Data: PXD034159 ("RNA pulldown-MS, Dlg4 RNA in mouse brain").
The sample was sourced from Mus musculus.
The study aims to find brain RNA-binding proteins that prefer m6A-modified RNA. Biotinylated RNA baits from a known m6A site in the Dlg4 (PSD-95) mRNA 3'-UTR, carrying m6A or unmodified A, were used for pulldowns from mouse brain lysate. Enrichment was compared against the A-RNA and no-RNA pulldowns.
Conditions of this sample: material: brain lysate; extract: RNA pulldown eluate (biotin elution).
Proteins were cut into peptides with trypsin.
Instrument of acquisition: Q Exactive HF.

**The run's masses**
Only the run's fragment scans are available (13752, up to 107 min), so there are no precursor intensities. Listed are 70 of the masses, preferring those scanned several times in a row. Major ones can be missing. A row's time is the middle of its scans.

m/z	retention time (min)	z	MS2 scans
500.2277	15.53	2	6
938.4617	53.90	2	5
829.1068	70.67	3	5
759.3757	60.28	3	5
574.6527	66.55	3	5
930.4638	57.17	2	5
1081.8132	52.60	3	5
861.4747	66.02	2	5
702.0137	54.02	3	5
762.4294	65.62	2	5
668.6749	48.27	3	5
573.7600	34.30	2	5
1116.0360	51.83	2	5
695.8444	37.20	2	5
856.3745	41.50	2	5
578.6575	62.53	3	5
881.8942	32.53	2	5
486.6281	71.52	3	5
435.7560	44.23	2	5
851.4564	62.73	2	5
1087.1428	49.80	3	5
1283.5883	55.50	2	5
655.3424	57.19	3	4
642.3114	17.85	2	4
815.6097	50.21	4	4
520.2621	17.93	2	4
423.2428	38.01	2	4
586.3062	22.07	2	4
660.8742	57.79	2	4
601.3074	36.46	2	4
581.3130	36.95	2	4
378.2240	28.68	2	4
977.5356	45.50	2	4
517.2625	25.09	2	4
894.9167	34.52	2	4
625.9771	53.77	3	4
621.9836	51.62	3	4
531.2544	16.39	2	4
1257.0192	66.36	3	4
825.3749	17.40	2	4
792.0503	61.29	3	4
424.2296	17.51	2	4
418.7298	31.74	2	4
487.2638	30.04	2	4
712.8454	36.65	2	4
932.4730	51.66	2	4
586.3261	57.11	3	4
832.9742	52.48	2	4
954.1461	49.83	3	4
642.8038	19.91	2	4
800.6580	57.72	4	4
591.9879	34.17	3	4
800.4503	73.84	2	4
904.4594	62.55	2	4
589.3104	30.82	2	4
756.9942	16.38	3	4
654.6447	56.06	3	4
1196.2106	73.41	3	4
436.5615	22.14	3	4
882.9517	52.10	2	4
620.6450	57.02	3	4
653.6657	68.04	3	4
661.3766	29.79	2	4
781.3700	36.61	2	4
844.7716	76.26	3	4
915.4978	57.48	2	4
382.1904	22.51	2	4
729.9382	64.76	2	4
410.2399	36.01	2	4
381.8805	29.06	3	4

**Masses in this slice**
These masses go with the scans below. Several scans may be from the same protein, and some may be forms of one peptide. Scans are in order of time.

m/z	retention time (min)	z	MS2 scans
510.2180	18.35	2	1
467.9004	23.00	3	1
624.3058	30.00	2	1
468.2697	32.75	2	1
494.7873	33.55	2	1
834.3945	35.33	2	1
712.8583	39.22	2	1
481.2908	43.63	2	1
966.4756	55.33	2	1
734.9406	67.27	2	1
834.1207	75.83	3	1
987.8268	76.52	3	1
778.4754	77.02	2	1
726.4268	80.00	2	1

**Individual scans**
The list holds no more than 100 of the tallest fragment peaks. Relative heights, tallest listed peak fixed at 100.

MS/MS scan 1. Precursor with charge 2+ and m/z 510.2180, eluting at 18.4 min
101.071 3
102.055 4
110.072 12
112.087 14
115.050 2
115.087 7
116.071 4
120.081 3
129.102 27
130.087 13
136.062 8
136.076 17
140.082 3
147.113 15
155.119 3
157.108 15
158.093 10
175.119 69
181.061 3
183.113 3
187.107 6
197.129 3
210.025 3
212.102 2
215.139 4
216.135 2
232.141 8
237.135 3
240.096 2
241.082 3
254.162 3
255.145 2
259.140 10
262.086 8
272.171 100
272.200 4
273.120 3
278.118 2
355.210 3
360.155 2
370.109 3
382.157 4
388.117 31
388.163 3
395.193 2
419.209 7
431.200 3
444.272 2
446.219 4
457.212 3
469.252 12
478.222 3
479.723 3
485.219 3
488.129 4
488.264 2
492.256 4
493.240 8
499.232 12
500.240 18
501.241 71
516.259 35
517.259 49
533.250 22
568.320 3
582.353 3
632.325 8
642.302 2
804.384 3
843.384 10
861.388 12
Interpreted peaks:
175.119,y1+
272.171,y2+
419.209,y3+
533.250,y4+
632.325,y5+
241.082,b2+
388.117,b3+
157.108,y1-H2O+
158.093,y1-NH3+
254.162,y2-H2O+
255.145,y2-NH3+
355.210,y3-CH4SO+
469.252,y4-CH4SO+
568.320,y5-CH4SO+
370.109,b3-H2O+
478.222,p-CH4SO++
101.071,Imm-Q
102.055,Imm-E
112.087,Imm-R-NH3
Top candidate: [Gln->pyro-Glu]-QEM[Oxidation]VNM[Oxidation]PR - 99%
From: Focadhesin (Focad, A2AKG8)

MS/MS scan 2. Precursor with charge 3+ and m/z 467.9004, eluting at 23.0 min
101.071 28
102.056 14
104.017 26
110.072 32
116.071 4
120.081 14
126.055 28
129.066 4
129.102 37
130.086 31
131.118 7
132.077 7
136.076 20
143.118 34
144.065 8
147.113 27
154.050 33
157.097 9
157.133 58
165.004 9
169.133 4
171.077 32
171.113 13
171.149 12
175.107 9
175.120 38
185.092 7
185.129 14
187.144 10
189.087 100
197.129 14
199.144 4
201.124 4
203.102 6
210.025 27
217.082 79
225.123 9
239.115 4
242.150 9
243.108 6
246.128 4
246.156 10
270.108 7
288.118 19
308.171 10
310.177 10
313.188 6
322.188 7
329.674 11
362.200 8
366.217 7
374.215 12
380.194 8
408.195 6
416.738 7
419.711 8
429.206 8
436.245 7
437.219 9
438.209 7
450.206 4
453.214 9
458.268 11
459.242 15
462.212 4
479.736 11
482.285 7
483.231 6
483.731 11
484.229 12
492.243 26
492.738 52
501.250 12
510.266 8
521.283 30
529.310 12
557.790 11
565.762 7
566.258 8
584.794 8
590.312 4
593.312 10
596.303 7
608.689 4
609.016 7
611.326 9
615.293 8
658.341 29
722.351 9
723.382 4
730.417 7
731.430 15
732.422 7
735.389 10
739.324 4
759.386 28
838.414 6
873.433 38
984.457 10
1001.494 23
Interpreted peaks:
175.120,y1+
246.156,y2+
374.215,y3+
521.283,y4+
658.341,y5+
329.674,y5++
759.386,y6+
380.194,y6++
873.433,y7+
437.219,y7++
1001.494,y8+
501.250,y8++
557.790,y9++
593.312,y10++
217.082,b2+
288.118,b3+
984.457,y8-NH3+
492.243,y8-H2O++
492.738,y8-NH3++
584.794,y10-NH3++
270.108,b3-H2O+
189.087,a2+
157.133,internal-AI-CO
185.129,internal-AI
239.115,internal-TH
242.150,internal-IQ
243.108,internal-QN
313.188,internal-AIQ
484.229,internal-HFQA
101.071,Imm-Q
102.056,Imm-E
110.072,Imm-H
120.081,Imm-F
Top candidate: SEAIQNTHFQAR - 99%
From: Focadhesin (Focad, A2AKG8)

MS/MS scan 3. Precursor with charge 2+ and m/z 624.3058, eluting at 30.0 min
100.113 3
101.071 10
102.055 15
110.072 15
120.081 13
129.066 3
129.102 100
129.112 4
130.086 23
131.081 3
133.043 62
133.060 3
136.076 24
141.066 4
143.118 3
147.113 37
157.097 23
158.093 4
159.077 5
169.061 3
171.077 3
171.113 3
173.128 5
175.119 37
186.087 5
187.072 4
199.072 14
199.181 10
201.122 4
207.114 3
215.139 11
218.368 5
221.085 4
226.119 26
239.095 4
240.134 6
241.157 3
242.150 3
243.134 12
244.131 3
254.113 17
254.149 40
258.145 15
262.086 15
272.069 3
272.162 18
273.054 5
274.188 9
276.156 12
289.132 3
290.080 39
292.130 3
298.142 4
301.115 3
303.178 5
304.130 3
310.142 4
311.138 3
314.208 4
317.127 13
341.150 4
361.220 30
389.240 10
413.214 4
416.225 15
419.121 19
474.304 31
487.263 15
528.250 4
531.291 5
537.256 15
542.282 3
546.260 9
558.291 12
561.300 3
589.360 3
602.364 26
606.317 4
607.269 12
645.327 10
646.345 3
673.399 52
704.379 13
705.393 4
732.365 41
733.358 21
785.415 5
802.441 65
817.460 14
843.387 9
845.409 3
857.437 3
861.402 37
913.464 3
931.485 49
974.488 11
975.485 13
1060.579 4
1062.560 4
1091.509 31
Interpreted peaks:
175.119,y1+
274.188,y2+
361.220,y3+
474.304,y4+
602.364,y5+
673.399,y6+
802.441,y7+
931.485,y8+
1091.509,y9+
546.260,y9++
157.097,b2+
317.127,b3+
158.093,y1-NH3+
785.415,y7-NH3+
537.256,y9-H2O++
129.102,a2+
289.132,a3+
419.121,internal-C[Carbamidomethyl]EE
101.071,Imm-Q
102.055,Imm-E
129.112,Imm-R
133.043,Imm-C(cam)
Top candidate: GVC[Carbamidomethyl]EEAQLSVR - 99%
From: Focadhesin (Focad, A2AKG8)
Probably mixed in: ANDKLDTVLEK (2+), giving y1+ 147.113, b2+ 186.087, y2+ 276.156, b3+ 301.115, y3+ 389.240, y5+ 589.360, y6+ 704.379, b8+ 857.437

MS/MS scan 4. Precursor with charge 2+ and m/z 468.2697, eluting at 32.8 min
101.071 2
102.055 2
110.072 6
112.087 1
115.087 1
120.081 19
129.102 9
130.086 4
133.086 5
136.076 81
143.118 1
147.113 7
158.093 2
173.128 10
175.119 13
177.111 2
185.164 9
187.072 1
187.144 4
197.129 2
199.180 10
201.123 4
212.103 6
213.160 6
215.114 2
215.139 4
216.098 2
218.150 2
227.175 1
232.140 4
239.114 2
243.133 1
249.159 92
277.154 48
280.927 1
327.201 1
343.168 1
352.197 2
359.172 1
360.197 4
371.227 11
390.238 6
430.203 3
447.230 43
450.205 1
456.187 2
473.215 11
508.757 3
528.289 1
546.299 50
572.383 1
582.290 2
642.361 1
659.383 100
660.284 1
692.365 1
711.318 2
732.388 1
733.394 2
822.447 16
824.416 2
Interpreted peaks:
175.119,y1+
232.140,y2+
360.197,y3+
447.230,y4+
546.299,y5+
659.383,y6+
822.447,y7+
277.154,b2+
390.238,b3+
158.093,y1-NH3+
215.114,y2-NH3+
343.168,y3-NH3+
430.203,y4-NH3+
528.289,y5-H2O+
642.361,y6-NH3+
249.159,a2+
185.164,internal-LV-CO
213.160,internal-LV
216.098,internal-SQ
101.071,Imm-Q
112.087,Imm-R-NH3
136.076,Imm-Y
Top candidate: LYLVSQGR - 99%
From: Focadhesin (Focad, A2AKG8)

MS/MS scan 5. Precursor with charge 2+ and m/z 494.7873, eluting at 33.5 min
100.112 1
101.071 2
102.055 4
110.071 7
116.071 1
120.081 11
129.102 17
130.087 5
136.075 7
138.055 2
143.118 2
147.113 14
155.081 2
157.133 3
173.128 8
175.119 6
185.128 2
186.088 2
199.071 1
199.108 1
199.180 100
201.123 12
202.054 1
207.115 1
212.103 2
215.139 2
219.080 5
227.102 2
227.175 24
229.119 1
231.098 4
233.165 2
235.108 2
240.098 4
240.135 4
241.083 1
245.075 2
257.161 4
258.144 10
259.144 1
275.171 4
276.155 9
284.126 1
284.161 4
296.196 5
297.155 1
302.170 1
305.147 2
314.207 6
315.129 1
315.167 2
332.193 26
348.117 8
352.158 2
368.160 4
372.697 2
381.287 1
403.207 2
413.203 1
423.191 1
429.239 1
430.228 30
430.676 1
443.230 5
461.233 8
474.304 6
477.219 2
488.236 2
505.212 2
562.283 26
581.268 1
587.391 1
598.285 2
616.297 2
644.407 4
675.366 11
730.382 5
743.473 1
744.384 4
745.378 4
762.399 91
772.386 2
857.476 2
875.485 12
Interpreted peaks:
147.113,y1+
275.171,y2+
332.193,y3+
461.233,y4+
562.283,y5+
675.366,y6+
762.399,y7+
875.485,y8+
227.175,b2+
314.207,b3+
129.102,y1-H2O+
130.087,y1-NH3+
257.161,y2-H2O+
258.144,y2-NH3+
315.167,y3-NH3+
744.384,y7-H2O+
745.378,y7-NH3+
372.697,y7-H2O++
857.476,y8-H2O+
429.239,y8-H2O++
296.196,b3-H2O+
199.180,a2+
173.128,internal-LS-CO
186.088,internal-GQ
201.123,internal-LS
215.139,internal-LT
231.098,internal-TE
284.161,internal-SLT-H2O
302.170,internal-SLT
315.129,internal-EGQ
101.071,Imm-Q
102.055,Imm-E
Top candidate: LLSLTEGQK - 99%
From: Focadhesin (Focad, A2AKG8)

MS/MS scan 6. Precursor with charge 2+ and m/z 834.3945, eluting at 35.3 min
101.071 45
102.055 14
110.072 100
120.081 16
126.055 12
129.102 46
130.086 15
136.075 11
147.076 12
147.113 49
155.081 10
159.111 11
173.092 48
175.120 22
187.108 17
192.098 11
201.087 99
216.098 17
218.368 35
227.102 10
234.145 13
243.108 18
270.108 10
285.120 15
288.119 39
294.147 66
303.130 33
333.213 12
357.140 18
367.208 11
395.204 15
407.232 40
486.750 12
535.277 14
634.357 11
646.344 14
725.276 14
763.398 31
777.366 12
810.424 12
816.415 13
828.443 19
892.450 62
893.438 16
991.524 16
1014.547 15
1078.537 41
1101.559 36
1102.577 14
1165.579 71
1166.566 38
Interpreted peaks:
147.113,y1+
294.147,y2+
407.232,y3+
634.357,y5+
763.398,y6+
892.450,y7+
991.524,y8+
1078.537,y9+
1165.579,y10+
201.087,b2+
288.119,b3+
129.102,y1-H2O+
130.086,y1-NH3+
828.443,y7-CH4SO+
1014.547,y9-CH4SO+
270.108,b3-H2O+
357.140,b4-H2O+
173.092,a2+
159.111,internal-SV-CO
187.108,internal-SV
216.098,internal-SQ
285.120,internal-SSQ-H2O
303.130,internal-SSQ
101.071,Imm-Q
102.055,Imm-E
Top candidate: AESSQSSVEENLLM[Oxidation]K - 99%
From: Unconventional myosin-Vb (Myo5b, P21271)

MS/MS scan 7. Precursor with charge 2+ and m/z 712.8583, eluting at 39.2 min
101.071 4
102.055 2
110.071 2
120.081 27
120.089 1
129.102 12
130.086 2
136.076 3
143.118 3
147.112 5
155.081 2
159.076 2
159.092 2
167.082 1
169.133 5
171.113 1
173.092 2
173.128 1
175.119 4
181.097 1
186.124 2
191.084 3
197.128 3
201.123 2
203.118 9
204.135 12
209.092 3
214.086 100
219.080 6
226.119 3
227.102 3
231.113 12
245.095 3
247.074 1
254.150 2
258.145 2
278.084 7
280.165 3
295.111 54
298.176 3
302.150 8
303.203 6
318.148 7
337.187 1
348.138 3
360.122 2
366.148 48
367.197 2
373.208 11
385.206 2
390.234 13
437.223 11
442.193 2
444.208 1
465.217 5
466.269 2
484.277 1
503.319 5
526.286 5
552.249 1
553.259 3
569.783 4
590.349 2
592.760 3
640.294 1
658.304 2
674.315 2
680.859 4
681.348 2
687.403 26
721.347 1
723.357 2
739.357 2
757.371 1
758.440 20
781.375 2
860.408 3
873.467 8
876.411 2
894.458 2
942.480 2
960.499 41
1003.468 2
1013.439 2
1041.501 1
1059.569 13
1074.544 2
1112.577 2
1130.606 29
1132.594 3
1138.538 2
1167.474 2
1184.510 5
Interpreted peaks:
147.112,y1+
204.135,y2+
303.203,y3+
390.234,y4+
503.319,y5+
590.349,y6+
687.403,y7+
758.440,y8+
873.467,y9+
960.499,y10+
1059.569,y11+
1130.606,y12+
295.111,b2+
366.148,b3+
465.217,b4+
552.249,b5+
129.102,y1-H2O+
130.086,y1-NH3+
186.124,y2-H2O+
373.208,y4-NH3+
942.480,y10-H2O+
231.113,b2-CH4SO+
302.150,b3-CH4SO+
348.138,b3-H2O+
674.315,b7-CH4SO+
437.223,a4+
680.859,p-CH4SO++
143.118,internal-AV-CO
171.113,internal-AV
173.128,internal-SL-CO
191.084,internal-M[Oxidation]A-CO
201.123,internal-SL
219.080,internal-M[Oxidation]A
258.145,internal-AVS
280.165,internal-PSL-H2O
298.176,internal-PSL
318.148,internal-M[Oxidation]AV
385.206,internal-PSLS
484.277,internal-PSLSV
120.081,Imm-F
Top candidate: FM[Oxidation]AVSDAPSLSVGK - 99%
From: Focadhesin (Focad, A2AKG8)

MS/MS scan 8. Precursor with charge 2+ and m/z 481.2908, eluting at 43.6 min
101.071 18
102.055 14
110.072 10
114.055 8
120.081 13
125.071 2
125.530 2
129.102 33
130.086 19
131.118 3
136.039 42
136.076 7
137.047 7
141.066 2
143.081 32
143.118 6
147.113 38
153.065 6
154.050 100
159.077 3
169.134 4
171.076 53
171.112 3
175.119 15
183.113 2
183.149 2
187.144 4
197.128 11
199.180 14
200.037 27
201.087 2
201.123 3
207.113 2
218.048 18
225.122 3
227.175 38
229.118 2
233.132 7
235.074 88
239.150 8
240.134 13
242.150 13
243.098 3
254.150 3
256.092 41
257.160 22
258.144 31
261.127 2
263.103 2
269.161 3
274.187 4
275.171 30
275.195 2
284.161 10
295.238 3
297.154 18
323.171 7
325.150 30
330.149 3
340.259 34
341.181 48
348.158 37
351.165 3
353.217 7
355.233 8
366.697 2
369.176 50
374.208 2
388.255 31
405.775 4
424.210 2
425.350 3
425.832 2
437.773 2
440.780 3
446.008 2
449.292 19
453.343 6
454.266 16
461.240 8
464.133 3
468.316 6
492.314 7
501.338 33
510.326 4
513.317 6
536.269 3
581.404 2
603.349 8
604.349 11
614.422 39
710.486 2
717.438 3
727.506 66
Interpreted peaks:
147.113,y1+
275.171,y2+
388.255,y3+
501.338,y4+
614.422,y5+
727.506,y6+
437.773,y7++
235.074,b2+
348.158,b3+
461.240,b4+
129.102,y1-H2O+
130.086,y1-NH3+
257.160,y2-H2O+
258.144,y2-NH3+
710.486,y6-NH3+
405.775,y7-CH4SO++
171.076,b2-CH4SO+
284.161,b3-CH4SO+
330.149,b3-H2O+
510.326,b5-CH4SO+
449.292,p-CH4SO++
340.259,internal-LLL
355.233,internal-LLQ
374.208,internal-M[Oxidation]LL
453.343,internal-LLLL
468.316,internal-LLLQ
101.071,Imm-Q
Top candidate: SM[Oxidation]LLLLQK - 99%
From: Focadhesin (Focad, A2AKG8)

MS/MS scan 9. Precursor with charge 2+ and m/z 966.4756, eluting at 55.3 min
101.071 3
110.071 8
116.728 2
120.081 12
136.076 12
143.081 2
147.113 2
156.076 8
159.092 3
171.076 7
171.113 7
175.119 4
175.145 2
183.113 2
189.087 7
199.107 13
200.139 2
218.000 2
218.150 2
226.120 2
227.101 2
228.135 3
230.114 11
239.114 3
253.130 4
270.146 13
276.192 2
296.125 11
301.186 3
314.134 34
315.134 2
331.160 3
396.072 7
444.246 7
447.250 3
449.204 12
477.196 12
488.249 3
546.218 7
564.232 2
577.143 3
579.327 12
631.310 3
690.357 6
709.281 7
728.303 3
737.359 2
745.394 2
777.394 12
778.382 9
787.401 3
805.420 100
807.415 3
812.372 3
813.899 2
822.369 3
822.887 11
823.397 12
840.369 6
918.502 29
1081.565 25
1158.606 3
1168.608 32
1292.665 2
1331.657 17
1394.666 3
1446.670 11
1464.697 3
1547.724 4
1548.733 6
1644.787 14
Interpreted peaks:
175.119,y1+
579.327,y5+
805.420,y7+
918.502,y8+
1081.565,y9+
1168.608,y10+
1331.657,y11+
1446.670,y12+
1547.724,y13+
1644.787,y14+
822.887,y14++
189.087,b2+
690.357,y6-H2O+
787.401,y7-H2O+
813.899,y14-H2O++
171.076,b2-H2O+
270.146,b3-H2O+
171.113,internal-PT-CO
199.107,internal-PT
227.101,internal-PE
296.125,internal-PTD-H2O
314.134,internal-PTD
477.196,internal-PTDY
564.232,internal-PTDYS
631.310,internal-PEGSFI
120.081,Imm-F
136.076,Imm-Y
1548.733,y13+ iso1
Top candidate: TSVPTDYSYLPEGSFIR - 99%
From: Focadhesin (Focad, A2AKG8)

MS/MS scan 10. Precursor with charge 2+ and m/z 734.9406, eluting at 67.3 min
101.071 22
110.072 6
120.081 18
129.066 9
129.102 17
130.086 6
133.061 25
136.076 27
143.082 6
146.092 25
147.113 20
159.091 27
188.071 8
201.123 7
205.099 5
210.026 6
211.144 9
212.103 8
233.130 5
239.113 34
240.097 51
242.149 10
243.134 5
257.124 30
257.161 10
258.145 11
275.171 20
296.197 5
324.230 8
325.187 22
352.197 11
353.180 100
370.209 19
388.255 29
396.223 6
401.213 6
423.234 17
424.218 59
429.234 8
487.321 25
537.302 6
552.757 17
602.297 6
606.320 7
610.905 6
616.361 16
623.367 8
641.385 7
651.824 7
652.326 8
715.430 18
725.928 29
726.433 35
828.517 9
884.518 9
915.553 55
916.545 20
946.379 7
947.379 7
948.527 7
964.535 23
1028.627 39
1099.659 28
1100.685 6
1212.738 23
Interpreted peaks:
147.113,y1+
275.171,y2+
388.255,y3+
487.321,y4+
616.361,y5+
715.430,y6+
828.517,y7+
915.553,y8+
1028.627,y9+
1099.659,y10+
1212.738,y11+
257.124,b2+
370.209,b3+
129.102,y1-H2O+
130.086,y1-NH3+
257.161,y2-H2O+
258.145,y2-NH3+
239.113,b2-H2O+
240.097,b2-NH3+
352.197,b3-H2O+
353.180,b3-NH3+
423.234,b4-H2O+
424.218,b4-NH3+
537.302,b5-NH3+
964.535,b9-H2O+
101.071,a1+
725.928,p-H2O++
726.433,p-NH3++
201.123,internal-LS
242.149,internal-QL
429.234,internal-SLVE
Top candidate: QQLALSLVEVLQK - 99%
From: Focadhesin (Focad, A2AKG8)

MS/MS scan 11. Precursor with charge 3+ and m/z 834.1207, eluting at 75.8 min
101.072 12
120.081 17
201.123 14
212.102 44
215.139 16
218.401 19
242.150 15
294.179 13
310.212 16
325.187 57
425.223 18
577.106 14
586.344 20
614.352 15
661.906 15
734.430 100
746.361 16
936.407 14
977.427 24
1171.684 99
Interpreted peaks:
294.179,y2+
425.223,y3+
734.430,y6+
1171.684,y10+
586.344,y10++
201.123,b2+
614.352,b6+
212.102,internal-PN
242.150,internal-QL
310.212,internal-IPV
325.187,internal-QVP
101.072,Imm-Q
120.081,Imm-F
Top candidate: VTTQLAQADSSQVPNLIPVLMFK - 90%
From: Focadhesin (Focad, A2AKG8)

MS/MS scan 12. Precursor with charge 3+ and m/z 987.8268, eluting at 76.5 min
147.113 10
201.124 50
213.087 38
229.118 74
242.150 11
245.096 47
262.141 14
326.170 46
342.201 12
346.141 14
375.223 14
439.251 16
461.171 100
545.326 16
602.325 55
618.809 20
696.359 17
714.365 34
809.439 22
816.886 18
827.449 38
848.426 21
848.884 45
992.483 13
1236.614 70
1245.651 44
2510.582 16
Interpreted peaks:
147.113,y1+
262.141,y2+
375.223,y3+
545.326,y5+
848.426,y8+
992.483,y10+
1236.614,y12+
618.809,y12++
848.884,y16++
714.365,b7+
827.449,b8+
816.886,y16-CH4SO++
696.359,b7-H2O+
809.439,b8-H2O+
326.170,internal-LPD
342.201,internal-DLL
346.141,internal-PM[Oxidation]T
439.251,internal-LLPD
461.171,internal-PM[Oxidation]TD
Top candidate: SPDTSLLLPDLLPM[Oxidation]TDPFGSTSDAVIDK - 90%
From: AP2-associated protein kinase 1 (Aak1, Q3UHJ0)

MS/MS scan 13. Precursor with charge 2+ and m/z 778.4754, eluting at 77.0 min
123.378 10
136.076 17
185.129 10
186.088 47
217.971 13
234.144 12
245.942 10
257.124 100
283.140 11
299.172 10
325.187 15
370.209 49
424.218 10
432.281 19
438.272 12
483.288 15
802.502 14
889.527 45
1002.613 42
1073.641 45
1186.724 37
Interpreted peaks:
234.144,y2+
432.281,y4+
802.502,y8+
889.527,y9+
1002.613,y10+
1073.641,y11+
1186.724,y12+
186.088,b2+
257.124,b3+
370.209,b4+
483.288,b5+
185.129,internal-AL
299.172,internal-NAL
Top candidate: ANALLALSSLAVVVSK - 99%
From: Focadhesin (Focad, A2AKG8)

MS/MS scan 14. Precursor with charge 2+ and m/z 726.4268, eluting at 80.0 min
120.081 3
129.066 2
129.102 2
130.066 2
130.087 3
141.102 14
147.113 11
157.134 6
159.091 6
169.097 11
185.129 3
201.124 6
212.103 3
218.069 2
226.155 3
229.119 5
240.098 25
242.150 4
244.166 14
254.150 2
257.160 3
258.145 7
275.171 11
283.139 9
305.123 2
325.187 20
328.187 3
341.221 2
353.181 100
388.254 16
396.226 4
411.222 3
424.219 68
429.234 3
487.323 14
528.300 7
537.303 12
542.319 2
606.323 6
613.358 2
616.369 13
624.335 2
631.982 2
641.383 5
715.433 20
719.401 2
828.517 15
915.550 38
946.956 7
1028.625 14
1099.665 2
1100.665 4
Compared with scan 10, the neutral mass is about 17.03 Da lighter. Recurring here: that scan's y3+, y4+, y5+, y6+, y7+, y8+, y9+ and y10+. Shifted by that mass: scan 10's b2+ to 240.098, b3+ to 353.181.
Interpreted peaks:
147.113,y1+
275.171,y2+
388.254,y3+
487.323,y4+
616.369,y5+
715.433,y6+
828.517,y7+
915.550,y8+
1028.625,y9+
1099.665,y10+
240.098,b2+
353.181,b3+
424.219,b4+
537.303,b5+
624.335,b6+
129.102,y1-H2O+
130.087,y1-NH3+
257.160,y2-H2O+
258.145,y2-NH3+
606.323,b6-H2O+
719.401,b7-H2O+
212.103,a2+
325.187,a3+
396.226,a4+
157.134,internal-LA-CO
185.129,internal-LA
201.124,internal-LS
229.119,internal-VE
242.150,internal-QL
328.187,internal-VEV
429.234,internal-SLVE
Top candidate: [Gln->pyro-Glu]-QQLALSLVEVLQK - 99%
From: Focadhesin (Focad, A2AKG8)

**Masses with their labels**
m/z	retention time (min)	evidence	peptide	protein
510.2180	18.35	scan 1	[Gln->pyro-Glu]-QEM[Oxidation]VNM[Oxidation]PR	Focad
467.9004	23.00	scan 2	SEAIQNTHFQAR	Focad
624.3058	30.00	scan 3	GVC[Carbamidomethyl]EEAQLSVR	Focad
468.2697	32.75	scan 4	LYLVSQGR	Focad
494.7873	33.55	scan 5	LLSLTEGQK	Focad
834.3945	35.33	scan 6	AESSQSSVEENLLM[Oxidation]K	Myo5b
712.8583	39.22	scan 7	FM[Oxidation]AVSDAPSLSVGK	Focad
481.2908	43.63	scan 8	SM[Oxidation]LLLLQK	Focad
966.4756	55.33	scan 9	TSVPTDYSYLPEGSFIR	Focad
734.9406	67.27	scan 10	QQLALSLVEVLQK	Focad
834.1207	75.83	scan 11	VTTQLAQADSSQVPNLIPVLMFK	Focad
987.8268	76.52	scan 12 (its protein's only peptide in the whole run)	SPDTSLLLPDLLPM[Oxidation]TDPFGSTSDAVIDK	Aak1 (rests on one peptide)
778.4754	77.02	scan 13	ANALLALSSLAVVVSK	Focad
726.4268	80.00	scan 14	[Gln->pyro-Glu]-QQLALSLVEVLQK	Focad

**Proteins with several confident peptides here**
- Scans 1, 2, 3, 4, 5, 7, 8, 9, 10, 11, 13 and 14: 11 peptides of Focadhesin (Focad, A2AKG8). These scans cover residues 207-217, 335-343, 378-390, 474-496, 564-577, 781-788, 955-970, 1292-1303, 1346-1362, 1584-1591 and 1733-1740 of its 1798 residues.